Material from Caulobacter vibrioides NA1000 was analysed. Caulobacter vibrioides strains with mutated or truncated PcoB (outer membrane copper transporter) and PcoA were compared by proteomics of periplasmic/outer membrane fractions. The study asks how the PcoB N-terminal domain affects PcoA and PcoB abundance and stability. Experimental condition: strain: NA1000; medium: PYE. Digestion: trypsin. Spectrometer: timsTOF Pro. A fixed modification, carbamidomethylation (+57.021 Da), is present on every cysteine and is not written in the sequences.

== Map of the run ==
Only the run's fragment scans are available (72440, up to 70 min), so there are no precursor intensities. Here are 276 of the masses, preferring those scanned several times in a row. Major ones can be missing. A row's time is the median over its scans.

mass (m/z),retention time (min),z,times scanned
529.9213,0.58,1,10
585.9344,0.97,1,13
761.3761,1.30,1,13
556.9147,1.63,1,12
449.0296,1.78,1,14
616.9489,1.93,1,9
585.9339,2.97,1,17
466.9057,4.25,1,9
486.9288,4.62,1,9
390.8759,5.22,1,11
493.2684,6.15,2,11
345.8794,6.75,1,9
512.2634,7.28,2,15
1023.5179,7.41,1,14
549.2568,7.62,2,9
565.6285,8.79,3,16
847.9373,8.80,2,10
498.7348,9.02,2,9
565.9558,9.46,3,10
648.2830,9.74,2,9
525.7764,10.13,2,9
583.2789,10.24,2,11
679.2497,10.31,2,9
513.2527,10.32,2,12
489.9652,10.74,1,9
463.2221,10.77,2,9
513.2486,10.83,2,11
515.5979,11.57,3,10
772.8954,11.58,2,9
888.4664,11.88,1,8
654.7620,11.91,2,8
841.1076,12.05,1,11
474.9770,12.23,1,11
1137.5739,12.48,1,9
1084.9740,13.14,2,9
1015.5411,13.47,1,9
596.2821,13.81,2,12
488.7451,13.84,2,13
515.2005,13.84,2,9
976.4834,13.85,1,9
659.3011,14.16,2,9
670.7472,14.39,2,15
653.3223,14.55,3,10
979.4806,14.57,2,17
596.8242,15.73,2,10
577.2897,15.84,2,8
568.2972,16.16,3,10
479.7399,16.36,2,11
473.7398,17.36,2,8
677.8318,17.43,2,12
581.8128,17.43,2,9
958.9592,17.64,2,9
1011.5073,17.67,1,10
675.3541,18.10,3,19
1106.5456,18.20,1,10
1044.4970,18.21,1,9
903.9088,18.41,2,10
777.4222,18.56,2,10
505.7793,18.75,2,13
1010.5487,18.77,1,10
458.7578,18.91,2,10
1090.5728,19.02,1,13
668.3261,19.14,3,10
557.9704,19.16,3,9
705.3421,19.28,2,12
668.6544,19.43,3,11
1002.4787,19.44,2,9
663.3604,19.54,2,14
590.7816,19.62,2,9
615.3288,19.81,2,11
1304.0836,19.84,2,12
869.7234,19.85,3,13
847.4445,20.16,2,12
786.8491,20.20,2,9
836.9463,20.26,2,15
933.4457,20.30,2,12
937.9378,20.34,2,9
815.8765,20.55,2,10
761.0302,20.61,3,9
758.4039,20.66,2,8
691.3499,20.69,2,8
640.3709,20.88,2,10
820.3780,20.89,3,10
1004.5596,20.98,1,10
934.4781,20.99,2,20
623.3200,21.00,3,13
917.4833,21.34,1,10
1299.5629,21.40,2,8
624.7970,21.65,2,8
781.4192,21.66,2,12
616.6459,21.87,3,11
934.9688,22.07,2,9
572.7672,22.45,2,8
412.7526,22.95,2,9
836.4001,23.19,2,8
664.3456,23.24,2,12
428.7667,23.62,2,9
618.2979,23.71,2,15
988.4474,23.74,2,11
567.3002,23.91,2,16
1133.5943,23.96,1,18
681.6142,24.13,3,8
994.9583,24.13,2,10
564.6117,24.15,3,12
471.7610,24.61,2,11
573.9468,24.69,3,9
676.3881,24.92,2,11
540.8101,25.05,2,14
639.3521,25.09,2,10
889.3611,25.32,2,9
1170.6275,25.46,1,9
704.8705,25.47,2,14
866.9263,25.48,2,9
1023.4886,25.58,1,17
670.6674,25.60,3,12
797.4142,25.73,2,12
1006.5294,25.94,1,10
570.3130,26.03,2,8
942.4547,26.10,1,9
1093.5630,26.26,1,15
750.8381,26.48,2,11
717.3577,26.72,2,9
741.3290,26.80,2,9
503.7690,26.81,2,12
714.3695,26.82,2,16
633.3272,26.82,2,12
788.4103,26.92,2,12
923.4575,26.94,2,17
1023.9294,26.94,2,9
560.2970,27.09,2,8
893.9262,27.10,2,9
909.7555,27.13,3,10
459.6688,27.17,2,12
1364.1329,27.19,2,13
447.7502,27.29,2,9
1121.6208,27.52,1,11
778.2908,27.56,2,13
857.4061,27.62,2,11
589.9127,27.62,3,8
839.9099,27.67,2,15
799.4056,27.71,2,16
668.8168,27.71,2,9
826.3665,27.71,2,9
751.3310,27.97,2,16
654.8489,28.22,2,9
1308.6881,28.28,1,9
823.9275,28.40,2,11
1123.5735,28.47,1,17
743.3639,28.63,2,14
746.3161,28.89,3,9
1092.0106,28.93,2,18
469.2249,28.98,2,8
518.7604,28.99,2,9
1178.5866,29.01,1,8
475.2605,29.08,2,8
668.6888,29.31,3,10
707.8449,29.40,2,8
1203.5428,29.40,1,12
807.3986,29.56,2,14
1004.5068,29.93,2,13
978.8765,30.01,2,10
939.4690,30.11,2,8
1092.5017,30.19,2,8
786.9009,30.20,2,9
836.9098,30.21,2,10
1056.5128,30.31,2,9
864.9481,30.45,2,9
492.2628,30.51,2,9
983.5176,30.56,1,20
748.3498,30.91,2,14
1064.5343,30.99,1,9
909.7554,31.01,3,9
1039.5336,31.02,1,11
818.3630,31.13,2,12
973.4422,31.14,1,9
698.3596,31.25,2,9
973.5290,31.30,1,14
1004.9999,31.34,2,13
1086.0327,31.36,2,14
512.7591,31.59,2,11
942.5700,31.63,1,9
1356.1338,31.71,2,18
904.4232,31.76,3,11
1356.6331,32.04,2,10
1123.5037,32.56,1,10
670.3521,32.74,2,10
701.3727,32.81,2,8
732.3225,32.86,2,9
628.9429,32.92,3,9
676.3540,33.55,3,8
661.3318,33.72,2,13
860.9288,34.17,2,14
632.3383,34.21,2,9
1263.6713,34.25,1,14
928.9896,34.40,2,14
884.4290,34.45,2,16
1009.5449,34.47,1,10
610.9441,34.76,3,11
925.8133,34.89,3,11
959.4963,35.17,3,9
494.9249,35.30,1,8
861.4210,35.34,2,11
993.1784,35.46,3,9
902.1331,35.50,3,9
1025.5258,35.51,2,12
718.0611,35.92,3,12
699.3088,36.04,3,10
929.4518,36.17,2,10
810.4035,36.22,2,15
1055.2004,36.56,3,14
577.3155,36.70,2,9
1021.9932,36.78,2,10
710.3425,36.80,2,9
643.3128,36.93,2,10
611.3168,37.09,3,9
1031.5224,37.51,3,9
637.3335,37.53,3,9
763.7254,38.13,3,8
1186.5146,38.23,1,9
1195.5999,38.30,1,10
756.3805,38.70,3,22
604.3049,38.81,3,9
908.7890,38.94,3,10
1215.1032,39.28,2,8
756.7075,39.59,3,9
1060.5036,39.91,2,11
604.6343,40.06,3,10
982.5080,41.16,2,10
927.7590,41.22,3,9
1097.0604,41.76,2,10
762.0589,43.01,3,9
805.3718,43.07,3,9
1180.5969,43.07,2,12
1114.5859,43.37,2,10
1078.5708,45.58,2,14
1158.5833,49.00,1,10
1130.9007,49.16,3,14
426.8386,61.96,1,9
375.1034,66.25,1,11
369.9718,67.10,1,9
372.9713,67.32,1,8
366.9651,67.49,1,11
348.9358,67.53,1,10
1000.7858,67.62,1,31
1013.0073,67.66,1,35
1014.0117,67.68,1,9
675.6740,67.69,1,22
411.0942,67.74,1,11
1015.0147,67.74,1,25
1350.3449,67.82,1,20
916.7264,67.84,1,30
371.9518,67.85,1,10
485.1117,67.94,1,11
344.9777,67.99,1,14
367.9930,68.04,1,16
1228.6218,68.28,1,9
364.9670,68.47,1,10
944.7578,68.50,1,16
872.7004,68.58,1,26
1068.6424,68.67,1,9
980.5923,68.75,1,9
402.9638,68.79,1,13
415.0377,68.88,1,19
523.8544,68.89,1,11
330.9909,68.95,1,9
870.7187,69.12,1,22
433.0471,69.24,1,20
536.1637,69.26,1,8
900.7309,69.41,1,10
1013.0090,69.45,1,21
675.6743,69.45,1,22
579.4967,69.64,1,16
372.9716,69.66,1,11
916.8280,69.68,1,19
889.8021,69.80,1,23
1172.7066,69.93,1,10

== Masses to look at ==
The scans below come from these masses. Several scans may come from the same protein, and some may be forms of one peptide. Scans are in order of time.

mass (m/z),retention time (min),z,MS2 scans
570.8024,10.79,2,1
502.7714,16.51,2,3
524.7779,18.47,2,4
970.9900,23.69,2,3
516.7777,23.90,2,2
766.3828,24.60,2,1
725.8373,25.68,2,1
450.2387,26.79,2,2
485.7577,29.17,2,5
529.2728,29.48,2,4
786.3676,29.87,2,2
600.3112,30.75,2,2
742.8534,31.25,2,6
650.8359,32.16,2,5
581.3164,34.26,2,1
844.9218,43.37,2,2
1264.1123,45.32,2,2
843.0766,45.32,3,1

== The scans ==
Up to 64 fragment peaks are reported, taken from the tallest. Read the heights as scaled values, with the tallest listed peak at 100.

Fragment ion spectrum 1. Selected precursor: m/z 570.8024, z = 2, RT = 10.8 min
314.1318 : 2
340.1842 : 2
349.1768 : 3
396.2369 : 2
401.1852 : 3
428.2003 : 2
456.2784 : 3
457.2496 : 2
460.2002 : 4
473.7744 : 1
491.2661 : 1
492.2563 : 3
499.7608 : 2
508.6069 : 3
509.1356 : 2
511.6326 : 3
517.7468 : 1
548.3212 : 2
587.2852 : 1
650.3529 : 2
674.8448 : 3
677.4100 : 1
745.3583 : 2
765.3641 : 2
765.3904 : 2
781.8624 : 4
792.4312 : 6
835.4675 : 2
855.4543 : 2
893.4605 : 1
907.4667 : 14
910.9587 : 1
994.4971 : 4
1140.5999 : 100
Peak labels: y3 at 349.1768; y7 at 745.3583; y9(2+) at 499.7608; b4 at 396.2369; b7 at 677.4100; b8 at 792.4312; b9 at 907.4667; b10 at 994.4971; precursor at 1140.5999
First choice: AAPRPLADDSK
Conf.: firm
From: Type IV secretory pathway, VirB10 channel protein (CCNA_02504, A0A0H3C993)

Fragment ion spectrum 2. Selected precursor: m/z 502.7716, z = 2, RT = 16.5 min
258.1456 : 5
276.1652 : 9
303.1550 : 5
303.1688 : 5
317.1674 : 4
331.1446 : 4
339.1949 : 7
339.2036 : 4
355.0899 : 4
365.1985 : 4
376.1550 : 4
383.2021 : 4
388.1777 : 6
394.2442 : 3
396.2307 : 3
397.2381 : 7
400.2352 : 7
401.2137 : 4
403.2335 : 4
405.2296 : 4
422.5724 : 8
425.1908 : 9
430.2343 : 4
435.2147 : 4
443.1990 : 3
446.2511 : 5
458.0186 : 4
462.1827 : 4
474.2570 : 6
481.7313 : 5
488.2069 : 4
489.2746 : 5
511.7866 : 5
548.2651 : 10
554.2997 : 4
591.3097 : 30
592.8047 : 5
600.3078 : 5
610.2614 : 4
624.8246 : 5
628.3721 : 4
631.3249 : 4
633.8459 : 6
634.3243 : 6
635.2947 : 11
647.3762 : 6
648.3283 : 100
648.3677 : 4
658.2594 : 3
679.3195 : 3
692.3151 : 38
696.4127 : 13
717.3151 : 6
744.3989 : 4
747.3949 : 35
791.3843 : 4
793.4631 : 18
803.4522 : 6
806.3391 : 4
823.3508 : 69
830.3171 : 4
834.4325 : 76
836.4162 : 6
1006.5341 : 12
Peak labels: y2 at 276.1652; y5 at 591.3097; y6 at 648.3283; y7 at 747.3949; y8 at 834.4325; b3 at 258.1456; y3-17 at 388.1777; y7-18(2+) at 365.1985; b4-18 at 339.2036; b5-18 at 396.2307
First choice: AVSVGSVETR
Conf.: firm
From: RND family efflux transporter, MFP subunit (CCNA_03300, A0A0H3CC02)

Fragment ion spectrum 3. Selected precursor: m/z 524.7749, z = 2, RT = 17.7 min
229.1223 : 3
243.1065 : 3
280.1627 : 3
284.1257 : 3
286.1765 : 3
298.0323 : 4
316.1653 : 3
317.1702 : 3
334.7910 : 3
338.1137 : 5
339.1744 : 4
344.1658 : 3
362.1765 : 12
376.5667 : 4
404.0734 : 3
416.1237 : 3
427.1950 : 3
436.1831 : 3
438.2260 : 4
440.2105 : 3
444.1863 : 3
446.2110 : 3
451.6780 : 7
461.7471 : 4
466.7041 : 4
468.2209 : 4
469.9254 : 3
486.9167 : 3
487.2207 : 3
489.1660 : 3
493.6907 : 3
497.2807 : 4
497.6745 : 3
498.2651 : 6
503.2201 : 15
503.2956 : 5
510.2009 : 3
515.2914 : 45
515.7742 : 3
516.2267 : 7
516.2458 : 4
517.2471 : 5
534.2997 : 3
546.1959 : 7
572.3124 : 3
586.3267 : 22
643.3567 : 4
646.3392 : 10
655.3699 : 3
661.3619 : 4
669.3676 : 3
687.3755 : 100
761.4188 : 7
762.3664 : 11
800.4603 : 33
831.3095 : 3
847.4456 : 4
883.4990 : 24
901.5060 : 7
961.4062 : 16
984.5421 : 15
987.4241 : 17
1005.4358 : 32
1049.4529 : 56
Peak labels: y5 at 515.2914; y6 at 586.3267; y7 at 687.3755; y8 at 800.4603; y9 at 901.5060; b3 at 362.1765; y5-18 at 497.2807; y5-17 at 498.2651; y7-18 at 669.3676; y9-18 at 883.4990; b3-18 at 344.1658; b5-18 at 516.2458; precursor-18(2+) at 515.7742; int ITA at 286.1765
First choice: M(ox)TITAPVSGR
Conf.: firm
From: RND family efflux transporter, MFP subunit (CCNA_03300, A0A0H3CC02)

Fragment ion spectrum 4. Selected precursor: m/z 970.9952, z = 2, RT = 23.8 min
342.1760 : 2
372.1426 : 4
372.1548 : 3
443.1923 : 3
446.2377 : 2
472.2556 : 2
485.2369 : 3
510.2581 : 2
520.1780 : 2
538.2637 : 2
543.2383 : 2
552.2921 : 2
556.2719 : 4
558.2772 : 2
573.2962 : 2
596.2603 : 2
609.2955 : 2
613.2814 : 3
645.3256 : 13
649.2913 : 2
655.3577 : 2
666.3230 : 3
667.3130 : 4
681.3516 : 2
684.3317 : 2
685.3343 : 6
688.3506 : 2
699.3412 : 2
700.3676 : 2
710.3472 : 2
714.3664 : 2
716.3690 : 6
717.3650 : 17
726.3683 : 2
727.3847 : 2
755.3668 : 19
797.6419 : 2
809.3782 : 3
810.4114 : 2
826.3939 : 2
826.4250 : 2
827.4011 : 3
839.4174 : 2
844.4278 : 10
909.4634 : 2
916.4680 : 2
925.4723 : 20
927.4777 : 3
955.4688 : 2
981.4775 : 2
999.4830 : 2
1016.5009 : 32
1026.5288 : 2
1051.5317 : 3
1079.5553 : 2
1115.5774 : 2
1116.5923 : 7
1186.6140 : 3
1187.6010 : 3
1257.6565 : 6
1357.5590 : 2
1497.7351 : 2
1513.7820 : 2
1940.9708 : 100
Peak labels: y4 at 446.2377; y6 at 645.3256; y7 at 716.3690; y8 at 844.4278; y10 at 1016.5009; y11 at 1115.5774; y12 at 1186.6140; y13 at 1257.6565; y15 at 1513.7820; b5 at 556.2719; b6 at 684.3317; b7 at 755.3668; b8 at 826.3939; b9 at 925.4723; b10 at 1026.5288; y7-17 at 699.3412; y8-18 at 826.4250; y8-17 at 827.4011; y10-17 at 999.4830; b5-18 at 538.2637; b6-18 at 666.3230; b6-17 at 667.3130; b8-17 at 809.3782; b11-18 at 1079.5553; precursor at 1940.9708; int QIDQ at 485.2369
First choice: AQIDQQAAVTAQAQAEAAR
Conf.: firm
From: RND family efflux transporter, MFP subunit (CCNA_03300, A0A0H3CC02)

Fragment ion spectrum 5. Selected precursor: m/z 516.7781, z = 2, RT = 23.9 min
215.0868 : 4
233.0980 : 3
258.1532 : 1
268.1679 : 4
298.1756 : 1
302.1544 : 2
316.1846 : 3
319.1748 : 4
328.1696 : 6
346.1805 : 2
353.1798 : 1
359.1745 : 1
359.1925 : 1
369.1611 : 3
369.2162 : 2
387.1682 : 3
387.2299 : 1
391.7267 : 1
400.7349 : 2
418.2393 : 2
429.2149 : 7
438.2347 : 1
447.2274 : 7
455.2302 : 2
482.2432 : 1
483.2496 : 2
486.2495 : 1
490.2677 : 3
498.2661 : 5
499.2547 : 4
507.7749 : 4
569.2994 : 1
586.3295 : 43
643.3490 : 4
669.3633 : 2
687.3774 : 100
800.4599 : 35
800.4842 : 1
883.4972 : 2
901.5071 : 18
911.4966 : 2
Compared with scan 3, this peptide measures about 15.99 Da lighter. Recurring here: that scan's y6, y7, y8 and y9. Moved by the same mass: scan 3's b3 to 346.1805.
Peak labels: y3 at 319.1748; y4 at 418.2393; y5(2+) at 258.1532; y6 at 586.3295; y7 at 687.3774; y8 at 800.4599; y8(2+) at 400.7349; y9 at 901.5071; b2 at 233.0980; b3 at 346.1805; b4 at 447.2274; y5-17 at 498.2661; y6-17 at 569.2994; y7-18 at 669.3633; y8-18(2+) at 391.7267; y9-18 at 883.4972; b2-18 at 215.0868; b3-18 at 328.1696; b4-18 at 429.2149; precursor-18(2+) at 507.7749; int APV at 268.1679; int TIT-18 at 298.1756; int TIT at 316.1846; int TAPV at 369.2162
First choice: MTITAPVSGR
Conf.: firm
From: RND family efflux transporter, MFP subunit (CCNA_03300, A0A0H3CC02)

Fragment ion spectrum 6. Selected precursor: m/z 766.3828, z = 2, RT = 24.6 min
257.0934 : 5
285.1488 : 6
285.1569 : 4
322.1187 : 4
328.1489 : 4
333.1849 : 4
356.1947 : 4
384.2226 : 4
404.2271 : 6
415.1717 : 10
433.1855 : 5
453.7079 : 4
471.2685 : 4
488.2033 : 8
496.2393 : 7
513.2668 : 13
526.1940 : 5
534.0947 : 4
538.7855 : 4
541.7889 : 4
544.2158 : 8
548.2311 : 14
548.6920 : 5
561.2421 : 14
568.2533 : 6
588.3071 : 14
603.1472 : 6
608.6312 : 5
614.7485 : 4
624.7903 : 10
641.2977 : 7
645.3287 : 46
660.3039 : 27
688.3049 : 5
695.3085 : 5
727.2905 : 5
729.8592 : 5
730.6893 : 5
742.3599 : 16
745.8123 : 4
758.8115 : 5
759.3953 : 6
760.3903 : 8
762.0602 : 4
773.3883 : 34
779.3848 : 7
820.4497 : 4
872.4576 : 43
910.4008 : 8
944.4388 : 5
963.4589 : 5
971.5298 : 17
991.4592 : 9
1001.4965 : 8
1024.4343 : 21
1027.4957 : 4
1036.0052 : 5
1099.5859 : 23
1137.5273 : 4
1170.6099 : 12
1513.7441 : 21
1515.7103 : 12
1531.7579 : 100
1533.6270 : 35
Peak labels: y3 at 333.1849; y4 at 404.2271; y6 at 588.3071; y7 at 645.3287; y8 at 773.3883; y9 at 872.4576; y10 at 971.5298; y11 at 1099.5859; y12 at 1170.6099; b5 at 433.1855; b6 at 561.2421; b7 at 660.3039; y11-17(2+) at 541.7889; b5-18 at 415.1717; b6-17 at 544.2158; b8-17 at 742.3599; precursor at 1531.7579; int VQG at 285.1569; int VVQG at 384.2226
First choice: GGGW(kyn)AQVVQGPSAGTR
Conf.: good
From: RND family efflux transporter, MFP subunit (CCNA_03300, A0A0H3CC02)

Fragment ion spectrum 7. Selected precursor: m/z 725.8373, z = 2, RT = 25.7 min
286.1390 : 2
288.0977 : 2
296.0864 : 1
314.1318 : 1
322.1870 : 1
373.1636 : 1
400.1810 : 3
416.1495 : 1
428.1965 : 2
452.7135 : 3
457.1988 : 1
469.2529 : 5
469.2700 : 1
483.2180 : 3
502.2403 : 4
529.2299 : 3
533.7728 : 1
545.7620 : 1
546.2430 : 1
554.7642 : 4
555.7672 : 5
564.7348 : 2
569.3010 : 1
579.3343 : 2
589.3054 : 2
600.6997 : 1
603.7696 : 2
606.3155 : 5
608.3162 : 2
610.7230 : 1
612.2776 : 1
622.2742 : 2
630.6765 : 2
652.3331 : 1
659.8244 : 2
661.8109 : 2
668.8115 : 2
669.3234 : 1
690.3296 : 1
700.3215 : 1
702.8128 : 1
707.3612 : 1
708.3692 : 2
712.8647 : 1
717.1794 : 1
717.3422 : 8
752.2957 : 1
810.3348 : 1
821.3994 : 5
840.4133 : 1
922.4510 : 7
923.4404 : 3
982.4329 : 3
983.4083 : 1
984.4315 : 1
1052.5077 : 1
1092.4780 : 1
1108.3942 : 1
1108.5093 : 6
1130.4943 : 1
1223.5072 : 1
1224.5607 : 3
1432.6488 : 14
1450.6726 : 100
Peak labels: y2 at 322.1870; y3 at 469.2529; y4 at 606.3155; y5 at 707.3612; y6 at 821.3994; y7 at 922.4510; y9 at 1108.5093; y9(2+) at 554.7642; y10(2+) at 612.2776; y11(2+) at 668.8115; b5 at 400.1810; b6 at 529.2299; b10 at 982.4329; y5-17 at 690.3296; y9-18(2+) at 545.7620; y9-17(2+) at 546.2430; y10-17(2+) at 603.7696; y11-18(2+) at 659.8244; precursor at 1450.6726; int GLD at 286.1390
First choice: GGLDGETNTHFFR
Conf.: firm
From: Type IV secretory pathway, VirB10 channel protein (CCNA_02504, A0A0H3C993)

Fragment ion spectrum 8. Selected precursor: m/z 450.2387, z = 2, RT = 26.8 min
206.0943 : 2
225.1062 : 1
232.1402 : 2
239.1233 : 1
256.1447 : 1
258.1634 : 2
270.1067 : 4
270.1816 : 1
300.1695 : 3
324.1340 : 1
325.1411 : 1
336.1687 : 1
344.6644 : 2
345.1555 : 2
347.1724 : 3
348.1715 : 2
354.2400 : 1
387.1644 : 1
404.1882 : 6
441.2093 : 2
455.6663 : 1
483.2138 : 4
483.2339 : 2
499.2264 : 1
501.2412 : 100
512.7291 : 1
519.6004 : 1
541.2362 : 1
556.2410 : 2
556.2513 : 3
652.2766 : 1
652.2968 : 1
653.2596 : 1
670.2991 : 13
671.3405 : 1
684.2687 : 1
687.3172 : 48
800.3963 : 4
Peak labels: y2 at 232.1402; y3 at 347.1724; y4 at 404.1882; y5 at 501.2412; y6 at 687.3172; y7 at 800.3963; y4-17 at 387.1644; y5-18 at 483.2339; y6-17 at 670.2991; int PGD at 270.1067; int LW at 300.1695
First choice: VLWPGDGR
Conf.: firm
From: TonB dependent receptor (CCNA_03615, A0A0H3CDK2)

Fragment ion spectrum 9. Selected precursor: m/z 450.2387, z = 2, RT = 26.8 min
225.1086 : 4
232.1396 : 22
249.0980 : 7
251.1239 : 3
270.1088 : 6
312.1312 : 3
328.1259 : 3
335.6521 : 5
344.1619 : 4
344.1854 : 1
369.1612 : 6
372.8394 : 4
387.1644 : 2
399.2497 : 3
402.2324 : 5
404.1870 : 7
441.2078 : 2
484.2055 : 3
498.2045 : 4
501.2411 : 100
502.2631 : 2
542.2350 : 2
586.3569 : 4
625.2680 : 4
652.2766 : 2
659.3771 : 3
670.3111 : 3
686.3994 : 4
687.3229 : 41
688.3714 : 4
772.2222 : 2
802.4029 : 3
Same precursor as scan 8 and at about the same time. Recurring here: scan 8's y2, y4, y5 and y6.
Peak labels: y2 at 232.1396; y4 at 404.1870; y5 at 501.2411; y5(2+) at 251.1239; y6 at 687.3229; y6(2+) at 344.1619; y4-17 at 387.1644; y6-17(2+) at 335.6521; int PGD at 270.1088
First choice: VLWPGDGR
Conf.: firm
From: TonB dependent receptor (CCNA_03615, A0A0H3CDK2)

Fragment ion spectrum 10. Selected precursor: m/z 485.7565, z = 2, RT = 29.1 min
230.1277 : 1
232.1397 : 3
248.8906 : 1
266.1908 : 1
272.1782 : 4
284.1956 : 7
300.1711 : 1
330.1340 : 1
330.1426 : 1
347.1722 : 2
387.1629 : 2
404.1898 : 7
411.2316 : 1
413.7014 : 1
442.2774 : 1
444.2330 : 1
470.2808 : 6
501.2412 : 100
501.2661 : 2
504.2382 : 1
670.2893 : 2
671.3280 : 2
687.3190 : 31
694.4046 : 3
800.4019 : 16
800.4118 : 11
Against scan 8, this peptide measures about 71.04 Da heavier. Recurring here: scan 8's y2, y3, y4, y5, y6 and y7.
Peak labels: y2 at 232.1397; y3 at 347.1722; y4 at 404.1898; y5 at 501.2412; y6 at 687.3190; y7 at 800.4019; b3 at 284.1956; b4 at 470.2808; y3-17 at 330.1426; y4-17 at 387.1629; y6-17 at 670.2893; b3-18 at 266.1908; a4 at 442.2774; int LW at 300.1711
First choice: AVLWPGDGR
Conf.: firm
From: TonB dependent receptor (CCNA_03615, A0A0H3CDK2)

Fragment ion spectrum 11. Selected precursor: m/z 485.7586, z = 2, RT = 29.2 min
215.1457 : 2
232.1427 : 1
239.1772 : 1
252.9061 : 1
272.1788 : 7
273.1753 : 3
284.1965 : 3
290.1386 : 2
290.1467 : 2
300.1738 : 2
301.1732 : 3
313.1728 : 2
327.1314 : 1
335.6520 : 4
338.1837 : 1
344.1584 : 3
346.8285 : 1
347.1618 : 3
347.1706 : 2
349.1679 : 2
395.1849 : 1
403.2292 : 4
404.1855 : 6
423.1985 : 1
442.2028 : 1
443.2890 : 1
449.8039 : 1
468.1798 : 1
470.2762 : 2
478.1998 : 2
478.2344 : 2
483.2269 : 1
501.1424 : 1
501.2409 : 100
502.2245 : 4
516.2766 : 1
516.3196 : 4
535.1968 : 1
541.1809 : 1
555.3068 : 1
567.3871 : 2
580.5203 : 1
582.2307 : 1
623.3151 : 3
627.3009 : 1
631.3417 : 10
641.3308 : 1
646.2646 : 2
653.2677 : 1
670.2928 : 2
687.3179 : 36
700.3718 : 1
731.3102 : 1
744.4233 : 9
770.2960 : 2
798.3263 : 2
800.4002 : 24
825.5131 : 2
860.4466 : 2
The same precursor as scan 10 and at about the same time. The peaks in common include that scan's b3, b4, y2, y3, y4, y5, y6 and y7.
Peak labels: y2 at 232.1427; y3 at 347.1706; y4 at 404.1855; y5 at 501.2409; y6 at 687.3179; y6(2+) at 344.1584; y7 at 800.4002; b3 at 284.1965; b4 at 470.2762; y5-18 at 483.2269; y6-17 at 670.2928; y6-17(2+) at 335.6520; int PGDG at 327.1314
First choice: AVLWPGDGR
Conf.: firm
From: TonB dependent receptor (CCNA_03615, A0A0H3CDK2)

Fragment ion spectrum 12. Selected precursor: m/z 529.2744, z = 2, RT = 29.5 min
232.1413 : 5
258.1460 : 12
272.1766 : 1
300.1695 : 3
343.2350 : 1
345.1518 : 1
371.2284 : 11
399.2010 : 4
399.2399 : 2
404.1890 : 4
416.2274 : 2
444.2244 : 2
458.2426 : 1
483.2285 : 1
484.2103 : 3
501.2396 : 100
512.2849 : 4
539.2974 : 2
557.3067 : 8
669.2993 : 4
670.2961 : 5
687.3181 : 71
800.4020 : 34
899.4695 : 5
Against scan 11, this peptide measures about 87.03 Da heavier. Shared peaks include that scan's y2, y4, y5, y6 and y7. Moved by the same mass: scan 11's b3 to 371.2284 (b4 here), b4 to 557.3067 (b5 here).
Peak labels: y2 at 232.1413; y4 at 404.1890; y5 at 501.2396; y6 at 687.3181; y7 at 800.4020; y8 at 899.4695; b3 at 258.1460; b4 at 371.2284; b5 at 557.3067; y5-18 at 483.2285; y5-17 at 484.2103; y6-17 at 670.2961; b5-18 at 539.2974; a4 at 343.2350; int LW-28 at 272.1766; int LW at 300.1695; int VLW at 399.2399
First choice: SAVLWPGDGR
Conf.: firm
From: TonB dependent receptor (CCNA_03615, A0A0H3CDK2)

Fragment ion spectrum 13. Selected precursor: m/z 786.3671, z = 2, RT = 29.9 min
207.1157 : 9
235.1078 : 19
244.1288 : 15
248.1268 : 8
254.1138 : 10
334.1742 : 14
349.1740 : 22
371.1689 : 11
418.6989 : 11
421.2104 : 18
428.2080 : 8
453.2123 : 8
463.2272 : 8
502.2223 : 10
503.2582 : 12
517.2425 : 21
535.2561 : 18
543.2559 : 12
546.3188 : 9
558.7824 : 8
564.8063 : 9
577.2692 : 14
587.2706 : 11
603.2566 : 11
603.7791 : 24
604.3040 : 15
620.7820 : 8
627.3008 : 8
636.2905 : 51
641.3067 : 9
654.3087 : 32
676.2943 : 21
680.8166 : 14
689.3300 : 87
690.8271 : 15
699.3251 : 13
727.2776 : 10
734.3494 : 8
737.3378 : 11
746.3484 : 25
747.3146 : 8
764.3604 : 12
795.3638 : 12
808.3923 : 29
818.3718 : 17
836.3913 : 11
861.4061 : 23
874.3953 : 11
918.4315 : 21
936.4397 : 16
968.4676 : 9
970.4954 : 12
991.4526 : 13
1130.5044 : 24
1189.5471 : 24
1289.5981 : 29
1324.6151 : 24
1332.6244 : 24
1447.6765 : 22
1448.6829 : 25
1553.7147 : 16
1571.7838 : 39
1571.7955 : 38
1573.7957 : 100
Peak labels: y3 at 248.1268; y4 at 349.1740; y7 at 737.3378; y8 at 808.3923; b2 at 235.1078; b3 at 334.1742; b4 at 421.2104; b5 at 535.2561; b6 at 636.2905; b8 at 764.3604; b10 at 936.4397; b13 at 1324.6151; y9-18 at 861.4061; b5-18 at 517.2425; b7-17 at 676.2943; b8-18 at 746.3484; b9-17 at 818.3718; b10-18 at 918.4315; b15-18 at 1448.6829; a2 at 207.1157; int AAT at 244.1288
First choice: AYVSNTGAATTWTAAS
Conf.: firm
From: TonB dependent receptor (CCNA_03615, A0A0H3CDK2)

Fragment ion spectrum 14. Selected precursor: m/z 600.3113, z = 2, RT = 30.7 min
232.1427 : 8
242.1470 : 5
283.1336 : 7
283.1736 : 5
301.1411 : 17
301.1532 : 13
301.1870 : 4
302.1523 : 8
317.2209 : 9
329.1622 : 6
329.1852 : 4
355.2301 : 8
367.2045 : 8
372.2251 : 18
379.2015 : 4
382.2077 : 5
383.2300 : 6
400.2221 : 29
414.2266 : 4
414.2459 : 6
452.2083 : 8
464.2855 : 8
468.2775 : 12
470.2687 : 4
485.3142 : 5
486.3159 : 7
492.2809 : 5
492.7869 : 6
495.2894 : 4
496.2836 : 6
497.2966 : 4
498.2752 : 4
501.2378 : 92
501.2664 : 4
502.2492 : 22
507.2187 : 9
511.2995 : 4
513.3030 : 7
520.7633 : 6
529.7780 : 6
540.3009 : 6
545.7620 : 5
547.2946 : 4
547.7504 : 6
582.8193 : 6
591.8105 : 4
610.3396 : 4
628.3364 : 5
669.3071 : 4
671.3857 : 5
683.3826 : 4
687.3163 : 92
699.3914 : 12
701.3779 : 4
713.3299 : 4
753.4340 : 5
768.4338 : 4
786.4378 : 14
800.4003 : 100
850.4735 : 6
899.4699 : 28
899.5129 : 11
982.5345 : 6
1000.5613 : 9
Compared with scan 12, the neutral mass is about 142.07 Da heavier. Recurring here: scan 12's y2, y5, y6, y7 and y8. Moved by the same mass: that scan's b3 to 400.2221 (b5 here), b4 to 513.3030 (b6 here), b5 to 699.3914 (b7 here).
Peak labels: y2 at 232.1427; y5 at 501.2378; y6 at 687.3163; y7 at 800.4003; y8 at 899.4699; b4 at 301.1532; b5 at 400.2221; b6 at 513.3030; b7 at 699.3914; y3-18 at 329.1622; y6-18 at 669.3071; y10-17(2+) at 520.7633; b5-18 at 382.2077; b6-18 at 495.2894; a5 at 372.2251; a7 at 671.3857; precursor-17(2+) at 591.8105
First choice: AASAVLWPGDGR
Conf.: good
From: TonB dependent receptor (CCNA_03615, A0A0H3CDK2)

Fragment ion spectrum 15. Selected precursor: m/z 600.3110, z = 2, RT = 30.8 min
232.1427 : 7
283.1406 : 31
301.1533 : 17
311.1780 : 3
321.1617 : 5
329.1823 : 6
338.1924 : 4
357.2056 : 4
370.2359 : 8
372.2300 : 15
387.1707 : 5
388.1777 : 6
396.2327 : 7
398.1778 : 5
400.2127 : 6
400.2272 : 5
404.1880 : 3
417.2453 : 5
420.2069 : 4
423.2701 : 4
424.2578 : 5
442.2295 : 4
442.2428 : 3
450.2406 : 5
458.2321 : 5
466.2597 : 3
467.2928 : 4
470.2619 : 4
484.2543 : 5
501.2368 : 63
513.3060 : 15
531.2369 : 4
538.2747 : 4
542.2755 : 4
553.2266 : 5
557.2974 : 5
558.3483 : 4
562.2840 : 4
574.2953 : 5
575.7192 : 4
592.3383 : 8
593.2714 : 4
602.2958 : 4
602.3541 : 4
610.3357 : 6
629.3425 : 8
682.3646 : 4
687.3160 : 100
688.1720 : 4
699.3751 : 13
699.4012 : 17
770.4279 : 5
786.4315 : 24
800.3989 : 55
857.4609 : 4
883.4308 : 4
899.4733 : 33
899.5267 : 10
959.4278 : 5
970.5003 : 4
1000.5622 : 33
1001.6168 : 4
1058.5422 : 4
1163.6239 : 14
Same precursor as scan 14 and at about the same time. Shared peaks include that scan's b5, b6, b7, y2, y5, y6, y7 and y8.
Peak labels: y2 at 232.1427; y4 at 404.1880; y5 at 501.2368; y6 at 687.3160; y7 at 800.3989; y8 at 899.4733; y8(2+) at 450.2406; y9 at 970.5003; b4 at 301.1533; b5 at 400.2127; b6 at 513.3060; b7 at 699.3751; b4-18 at 283.1406; int ASAV at 329.1823
First choice: AASAVLWPGDGR
Conf.: firm
From: TonB dependent receptor (CCNA_03615, A0A0H3CDK2)

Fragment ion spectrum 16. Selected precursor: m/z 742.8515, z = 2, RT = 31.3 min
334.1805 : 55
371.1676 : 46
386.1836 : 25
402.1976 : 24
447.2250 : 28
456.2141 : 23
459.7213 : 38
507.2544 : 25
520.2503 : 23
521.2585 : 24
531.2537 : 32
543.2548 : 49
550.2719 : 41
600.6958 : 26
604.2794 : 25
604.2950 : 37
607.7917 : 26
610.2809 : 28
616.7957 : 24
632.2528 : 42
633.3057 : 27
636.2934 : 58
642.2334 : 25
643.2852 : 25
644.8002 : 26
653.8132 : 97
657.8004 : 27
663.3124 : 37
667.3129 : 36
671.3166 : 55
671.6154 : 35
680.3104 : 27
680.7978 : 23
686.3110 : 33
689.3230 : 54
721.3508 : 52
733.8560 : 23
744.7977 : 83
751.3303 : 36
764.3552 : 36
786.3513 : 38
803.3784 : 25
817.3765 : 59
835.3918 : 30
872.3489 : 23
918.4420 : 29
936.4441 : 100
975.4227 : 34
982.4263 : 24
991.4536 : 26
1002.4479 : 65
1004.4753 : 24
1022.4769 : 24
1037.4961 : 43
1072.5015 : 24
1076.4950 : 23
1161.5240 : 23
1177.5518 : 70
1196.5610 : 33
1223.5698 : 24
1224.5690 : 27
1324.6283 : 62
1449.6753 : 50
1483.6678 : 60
Against scan 13, this peptide measures about 87.03 Da lighter. Recurring here: scan 13's b3, b6, b8, b10 and b13. Moved by the same mass: that scan's y8 to 721.3508 (y7 here).
Peak labels: y7 at 721.3508; b3 at 334.1805; b6 at 636.2934; b8 at 764.3552; b9 at 835.3918; b10 at 936.4441; b11 at 1037.4961; b12 at 1223.5698; b13 at 1324.6283; y5-18 at 531.2537; b9-18 at 817.3765; b10-18 at 918.4420; precursor-18(2+) at 733.8560; int VSNT at 402.1976; b12 M+1 at 1224.5690
First choice: AYVSNTGAATTWTAA
Conf.: firm
From: TonB dependent receptor (CCNA_03615, A0A0H3CDK2)

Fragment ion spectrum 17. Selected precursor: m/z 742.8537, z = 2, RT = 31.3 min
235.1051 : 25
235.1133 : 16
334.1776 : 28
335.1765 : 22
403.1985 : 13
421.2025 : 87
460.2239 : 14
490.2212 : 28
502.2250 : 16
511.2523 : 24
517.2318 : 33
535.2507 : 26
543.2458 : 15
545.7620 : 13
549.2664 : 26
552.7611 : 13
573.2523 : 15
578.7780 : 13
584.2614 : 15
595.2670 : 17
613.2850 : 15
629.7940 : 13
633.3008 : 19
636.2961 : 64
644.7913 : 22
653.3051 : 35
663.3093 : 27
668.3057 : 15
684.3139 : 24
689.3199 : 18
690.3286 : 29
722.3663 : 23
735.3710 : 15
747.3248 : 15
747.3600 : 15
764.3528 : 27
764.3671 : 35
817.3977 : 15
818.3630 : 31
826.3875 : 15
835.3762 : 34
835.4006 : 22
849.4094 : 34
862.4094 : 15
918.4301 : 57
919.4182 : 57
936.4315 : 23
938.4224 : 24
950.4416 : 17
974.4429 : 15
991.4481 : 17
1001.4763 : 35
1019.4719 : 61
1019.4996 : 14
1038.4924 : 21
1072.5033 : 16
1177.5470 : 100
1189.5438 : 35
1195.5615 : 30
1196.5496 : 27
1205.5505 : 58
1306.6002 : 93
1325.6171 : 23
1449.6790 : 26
Same precursor as scan 16 and at about the same time. Shared peaks include that scan's b3, b6, b8, b9 and b10.
Peak labels: y5 at 549.2664; y9 at 849.4094; y10 at 950.4416; b2 at 235.1051; b3 at 334.1776; b4 at 421.2025; b5 at 535.2507; b6 at 636.2961; b8 at 764.3528; b9 at 835.4006; b10 at 936.4315; b4-18 at 403.1985; b5-18 at 517.2318; b8-17 at 747.3248; b9-18 at 817.3977; b9-17 at 818.3630; b10-18 at 918.4301; b10-17 at 919.4182; b11-18 at 1019.4719; b12-18 at 1205.5505; b13-18 at 1306.6002
First choice: AYVSNTGAATTWTAA
Conf.: firm
From: TonB dependent receptor (CCNA_03615, A0A0H3CDK2)

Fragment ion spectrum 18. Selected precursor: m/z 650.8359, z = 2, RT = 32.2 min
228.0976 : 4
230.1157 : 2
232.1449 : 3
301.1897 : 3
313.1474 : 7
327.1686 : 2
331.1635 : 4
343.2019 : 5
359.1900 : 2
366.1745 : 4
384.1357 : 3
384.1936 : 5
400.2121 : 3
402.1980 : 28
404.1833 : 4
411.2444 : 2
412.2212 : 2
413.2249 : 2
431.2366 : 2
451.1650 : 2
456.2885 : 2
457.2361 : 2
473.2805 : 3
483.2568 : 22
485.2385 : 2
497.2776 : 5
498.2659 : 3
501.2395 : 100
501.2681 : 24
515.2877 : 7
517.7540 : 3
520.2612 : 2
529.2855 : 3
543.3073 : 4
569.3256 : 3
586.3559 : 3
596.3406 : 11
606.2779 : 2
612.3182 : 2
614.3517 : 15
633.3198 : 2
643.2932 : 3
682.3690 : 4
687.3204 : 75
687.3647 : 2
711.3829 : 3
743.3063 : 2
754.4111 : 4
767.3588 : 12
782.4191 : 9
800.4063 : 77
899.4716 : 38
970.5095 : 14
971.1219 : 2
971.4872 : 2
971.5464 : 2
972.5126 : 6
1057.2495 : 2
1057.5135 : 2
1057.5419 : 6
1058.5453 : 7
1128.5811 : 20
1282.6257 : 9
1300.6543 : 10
Compared with scan 14, the neutral mass is about 101.05 Da heavier. Recurring here: that scan's y5, y6, y7 and y8. Moved by the same mass: scan 14's b4 to 402.1980 (b5 here), b5 to 501.2681 (b6 here), b6 to 614.3517 (b7 here).
Peak labels: y4 at 404.1833; y5 at 501.2395; y6 at 687.3204; y7 at 800.4063; y8 at 899.4716; y9 at 970.5095; y10 at 1057.5419; y11 at 1128.5811; b4 at 331.1635; b5 at 402.1980; b6 at 501.2681; b7 at 614.3517; y10-18(2+) at 520.2612; b4-18 at 313.1474; b5-18 at 384.1936; b6-18 at 483.2568; b7-18 at 596.3406; b8-18 at 782.4191; a7 at 586.3559; int AAS at 230.1157; y10 M+1 at 1058.5453
First choice: TAASAVLWPGDGR
Conf.: firm
From: TonB dependent receptor (CCNA_03615, A0A0H3CDK2)

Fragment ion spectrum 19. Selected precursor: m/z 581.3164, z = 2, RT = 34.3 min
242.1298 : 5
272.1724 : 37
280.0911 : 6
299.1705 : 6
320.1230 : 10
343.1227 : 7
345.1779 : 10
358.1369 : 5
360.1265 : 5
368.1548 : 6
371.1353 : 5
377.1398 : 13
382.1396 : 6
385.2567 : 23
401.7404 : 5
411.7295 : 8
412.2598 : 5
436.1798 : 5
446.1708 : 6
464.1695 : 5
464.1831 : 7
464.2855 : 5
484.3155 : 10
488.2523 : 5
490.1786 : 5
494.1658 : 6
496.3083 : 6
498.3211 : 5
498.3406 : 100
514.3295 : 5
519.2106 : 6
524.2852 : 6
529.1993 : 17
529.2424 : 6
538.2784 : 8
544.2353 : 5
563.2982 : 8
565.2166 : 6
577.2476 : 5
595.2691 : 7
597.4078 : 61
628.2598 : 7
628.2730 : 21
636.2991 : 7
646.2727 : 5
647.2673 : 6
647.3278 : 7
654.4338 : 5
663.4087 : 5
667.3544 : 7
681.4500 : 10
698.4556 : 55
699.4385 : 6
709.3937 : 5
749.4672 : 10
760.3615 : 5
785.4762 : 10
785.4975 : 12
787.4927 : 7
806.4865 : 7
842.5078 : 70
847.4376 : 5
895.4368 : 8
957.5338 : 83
Peak labels: y2 at 272.1724; y3 at 385.2567; y4 at 498.3406; y5 at 597.4078; y6 at 698.4556; y7 at 785.4975; y8 at 842.5078; y9 at 957.5338; b3 at 320.1230; b4 at 377.1398; b5 at 464.1831; b6 at 565.2166; b5-18 at 446.1708; b7-18 at 646.2727; a5 at 436.1798; int GSTV at 345.1779
First choice: GFDGSTVLIPR
Conf.: firm
From: Type IV secretory pathway, VirB10 channel protein (CCNA_02504, A0A0H3C993)

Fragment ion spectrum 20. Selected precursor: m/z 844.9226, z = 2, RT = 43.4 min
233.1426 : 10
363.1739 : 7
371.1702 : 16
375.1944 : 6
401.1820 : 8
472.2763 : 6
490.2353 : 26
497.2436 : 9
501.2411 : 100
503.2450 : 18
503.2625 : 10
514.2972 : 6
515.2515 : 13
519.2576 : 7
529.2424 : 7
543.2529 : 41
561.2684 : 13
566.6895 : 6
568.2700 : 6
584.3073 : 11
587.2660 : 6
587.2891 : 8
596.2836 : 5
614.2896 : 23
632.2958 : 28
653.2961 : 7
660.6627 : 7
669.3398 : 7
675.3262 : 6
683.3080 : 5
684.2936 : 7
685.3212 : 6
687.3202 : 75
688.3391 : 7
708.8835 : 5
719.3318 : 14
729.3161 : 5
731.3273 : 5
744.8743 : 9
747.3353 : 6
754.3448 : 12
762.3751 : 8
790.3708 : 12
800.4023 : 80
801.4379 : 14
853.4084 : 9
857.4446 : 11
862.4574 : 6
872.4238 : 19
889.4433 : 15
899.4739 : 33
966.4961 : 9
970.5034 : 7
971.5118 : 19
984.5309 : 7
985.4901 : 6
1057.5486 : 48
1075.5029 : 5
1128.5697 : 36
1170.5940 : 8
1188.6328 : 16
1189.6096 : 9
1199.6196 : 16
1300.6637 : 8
Against scan 18, this peptide measures about 388.17 Da heavier. Recurring here: that scan's y5, y6, y7, y8, y9, y10 and y11. Shifted by that mass: that scan's b4 to 719.3318 (b7 here), b5 to 790.3708 (b8 here), b6 to 889.4433 (b9 here).
Peak labels: y5 at 501.2411; y6 at 687.3202; y7 at 800.4023; y8 at 899.4739; y9 at 970.5034; y10 at 1057.5486; y11 at 1128.5697; y12 at 1199.6196; y13 at 1300.6637; b4 at 490.2353; b5 at 561.2684; b6 at 632.2958; b7 at 719.3318; b8 at 790.3708; b9 at 889.4433; b3-18 at 371.1702; b5-18 at 543.2529; b6-18 at 614.2896; b10-18 at 984.5309; b11-18 at 1170.5940; a8 at 762.3751
First choice: TTWTAASAVLWPGDGR
Conf.: firm
From: TonB dependent receptor (CCNA_03615, A0A0H3CDK2)

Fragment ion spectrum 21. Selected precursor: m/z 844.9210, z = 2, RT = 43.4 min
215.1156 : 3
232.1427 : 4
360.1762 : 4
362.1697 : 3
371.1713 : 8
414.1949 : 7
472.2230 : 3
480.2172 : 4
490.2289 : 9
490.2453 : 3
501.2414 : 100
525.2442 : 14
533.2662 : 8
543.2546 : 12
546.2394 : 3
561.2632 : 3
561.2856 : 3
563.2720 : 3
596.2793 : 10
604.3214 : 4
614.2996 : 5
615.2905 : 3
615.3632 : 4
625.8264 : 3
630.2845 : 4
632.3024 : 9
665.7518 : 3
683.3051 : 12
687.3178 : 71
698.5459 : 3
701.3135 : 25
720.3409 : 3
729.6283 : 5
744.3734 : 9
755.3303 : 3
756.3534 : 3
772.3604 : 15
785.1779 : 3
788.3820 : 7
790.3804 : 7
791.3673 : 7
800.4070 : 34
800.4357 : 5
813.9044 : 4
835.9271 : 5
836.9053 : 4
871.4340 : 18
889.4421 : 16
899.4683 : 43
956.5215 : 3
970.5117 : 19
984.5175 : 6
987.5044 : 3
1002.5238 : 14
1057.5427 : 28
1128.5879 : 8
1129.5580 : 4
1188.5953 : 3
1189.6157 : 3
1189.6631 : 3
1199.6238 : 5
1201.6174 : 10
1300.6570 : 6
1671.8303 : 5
Same precursor as scan 20 and at about the same time. Shared peaks include scan 20's y6, y7, y8, y9, y10, y11, y12 and y13.
Peak labels: y2 at 232.1427; y5 at 501.2414; y6 at 687.3178; y7 at 800.4070; y8 at 899.4683; y9 at 970.5117; y10 at 1057.5427; y11 at 1128.5879; y12 at 1199.6238; y13 at 1300.6570; b4 at 490.2289; b5 at 561.2632; b6 at 632.3024; b8 at 790.3804; b9 at 889.4421; b10 at 1002.5238; b11 at 1188.5953; y2-17 at 215.1156; b3-18 at 371.1713; b4-18 at 472.2230; b5-18 at 543.2546; b6-18 at 614.2996; b7-18 at 701.3135; b8-18 at 772.3604; b9-18 at 871.4340; b10-18 at 984.5175; precursor-18(2+) at 835.9271
First choice: TTWTAASAVLWPGDGR
Conf.: firm
From: TonB dependent receptor (CCNA_03615, A0A0H3CDK2)

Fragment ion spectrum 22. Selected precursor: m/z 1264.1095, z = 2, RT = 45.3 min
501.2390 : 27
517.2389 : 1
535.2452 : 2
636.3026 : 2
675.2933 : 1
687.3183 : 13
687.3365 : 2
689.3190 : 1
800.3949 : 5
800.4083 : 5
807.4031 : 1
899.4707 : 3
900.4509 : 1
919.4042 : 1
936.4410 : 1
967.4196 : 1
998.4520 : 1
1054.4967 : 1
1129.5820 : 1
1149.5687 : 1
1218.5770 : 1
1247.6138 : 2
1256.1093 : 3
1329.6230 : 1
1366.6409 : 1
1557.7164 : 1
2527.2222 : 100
Peak labels: y5 at 501.2390; y6 at 687.3183; y7 at 800.4083; y8 at 899.4707; b5 at 535.2452; b6 at 636.3026; b10 at 936.4410; b16 at 1557.7164; b5-18 at 517.2389; b10-17 at 919.4042; precursor at 2527.2222
First choice: AYVSNTGAATTW(kyn)TAASAVLWPGDGR
Conf.: speculative
From: TonB dependent receptor (CCNA_03615, A0A0H3CDK2), if the peptide is right

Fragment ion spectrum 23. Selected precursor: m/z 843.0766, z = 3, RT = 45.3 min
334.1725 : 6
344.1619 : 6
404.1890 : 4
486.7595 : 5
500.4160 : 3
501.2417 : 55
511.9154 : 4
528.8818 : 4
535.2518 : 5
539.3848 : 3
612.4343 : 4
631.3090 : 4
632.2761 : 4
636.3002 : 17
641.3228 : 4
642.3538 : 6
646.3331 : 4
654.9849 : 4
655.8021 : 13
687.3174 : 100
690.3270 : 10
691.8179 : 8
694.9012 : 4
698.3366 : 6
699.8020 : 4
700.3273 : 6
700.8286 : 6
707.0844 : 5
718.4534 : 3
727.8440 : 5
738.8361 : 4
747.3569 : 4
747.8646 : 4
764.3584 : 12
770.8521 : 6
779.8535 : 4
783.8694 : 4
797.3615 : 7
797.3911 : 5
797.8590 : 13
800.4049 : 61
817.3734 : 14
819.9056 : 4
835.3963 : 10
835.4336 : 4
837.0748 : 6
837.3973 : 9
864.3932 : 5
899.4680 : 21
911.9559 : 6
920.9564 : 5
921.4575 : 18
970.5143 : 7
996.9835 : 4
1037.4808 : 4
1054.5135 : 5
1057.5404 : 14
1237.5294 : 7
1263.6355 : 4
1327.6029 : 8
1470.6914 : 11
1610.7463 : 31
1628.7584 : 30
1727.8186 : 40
Compared with scan 20, the neutral mass is about 838.38 Da heavier. Recurring here: scan 20's y5, y6, y7, y8, y9 and y10. Moved by the same mass: that scan's b6 to 1470.6914 (b15 here), b8 to 1628.7584 (b17 here), b9 to 1727.8186 (b18 here).
Peak labels: y4 at 404.1890; y5 at 501.2417; y6 at 687.3174; y6(2+) at 344.1619; y7 at 800.4049; y8 at 899.4680; y9 at 970.5143; y10 at 1057.5404; y20(2+) at 996.9835; b3 at 334.1725; b5 at 535.2518; b6 at 636.3002; b8 at 764.3584; b9 at 835.3963; b11 at 1037.4808; b15 at 1470.6914; b17 at 1628.7584; b18 at 1727.8186; b9-18 at 817.3734; b17-18 at 1610.7463; precursor-18(3+) at 837.0748; precursor-17(3+) at 837.3973
First choice: AYVSNTGAATTW(kyn)TAASAVLWPGDGR
Conf.: good
From: TonB dependent receptor (CCNA_03615, A0A0H3CDK2)

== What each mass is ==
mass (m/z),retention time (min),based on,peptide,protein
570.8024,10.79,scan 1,AAPRPLADDSK,"Type IV secretory pathway, VirB10 channel protein (A0A0H3C993)"
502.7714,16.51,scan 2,AVSVGSVETR,"RND family efflux transporter, MFP subunit (A0A0H3CC02)"
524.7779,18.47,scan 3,M(ox)TITAPVSGR,"RND family efflux transporter, MFP subunit (A0A0H3CC02)"
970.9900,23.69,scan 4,AQIDQQAAVTAQAQAEAAR,"RND family efflux transporter, MFP subunit (A0A0H3CC02)"
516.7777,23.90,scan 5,MTITAPVSGR,"RND family efflux transporter, MFP subunit (A0A0H3CC02)"
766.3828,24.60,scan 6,GGGW(kyn)AQVVQGPSAGTR,"RND family efflux transporter, MFP subunit (A0A0H3CC02)"
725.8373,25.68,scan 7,GGLDGETNTHFFR,"Type IV secretory pathway, VirB10 channel protein (A0A0H3C993)"
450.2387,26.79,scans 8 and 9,VLWPGDGR,TonB dependent receptor (A0A0H3CDK2)
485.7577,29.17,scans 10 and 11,AVLWPGDGR,TonB dependent receptor (A0A0H3CDK2)
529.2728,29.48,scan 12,SAVLWPGDGR,TonB dependent receptor (A0A0H3CDK2)
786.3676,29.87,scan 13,AYVSNTGAATTWTAAS,TonB dependent receptor (A0A0H3CDK2)
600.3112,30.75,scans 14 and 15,AASAVLWPGDGR,TonB dependent receptor (A0A0H3CDK2)
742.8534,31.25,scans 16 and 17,AYVSNTGAATTWTAA,TonB dependent receptor (A0A0H3CDK2)
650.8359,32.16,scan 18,TAASAVLWPGDGR,TonB dependent receptor (A0A0H3CDK2)
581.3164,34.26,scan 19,GFDGSTVLIPR,"Type IV secretory pathway, VirB10 channel protein (A0A0H3C993)"
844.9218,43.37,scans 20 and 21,TTWTAASAVLWPGDGR,TonB dependent receptor (A0A0H3CDK2)
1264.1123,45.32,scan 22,AYVSNTGAATTW(kyn)TAASAVLWPGDGR (only a guess),"TonB dependent receptor (A0A0H3CDK2), if the peptide is right"
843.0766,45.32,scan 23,AYVSNTGAATTW(kyn)TAASAVLWPGDGR,TonB dependent receptor (A0A0H3CDK2)

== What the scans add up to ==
- Scans 1, 7 and 19: 3 peptides of Type IV secretory pathway, VirB10 channel protein (CCNA_02504, A0A0H3C993). These scans cover residues 159-169, 232-242 and 289-301 of its 383 residues.
- Scans 2, 3, 4, 5 and 6: 4 peptides of RND family efflux transporter, MFP subunit (CCNA_03300, A0A0H3CC02). These scans cover residues 58-67, 123-141, 180-189 and 331-346 of its 369 residues.
- Scans 8, 9, 10, 11, 12, 13, 14, 15, 16, 17, 18, 20, 21 and 23: 9 peptides of TonB dependent receptor (CCNA_03615, A0A0H3CDK2). These scans cover residues 652-676 of its 686 residues. Scan 22 may belong here too.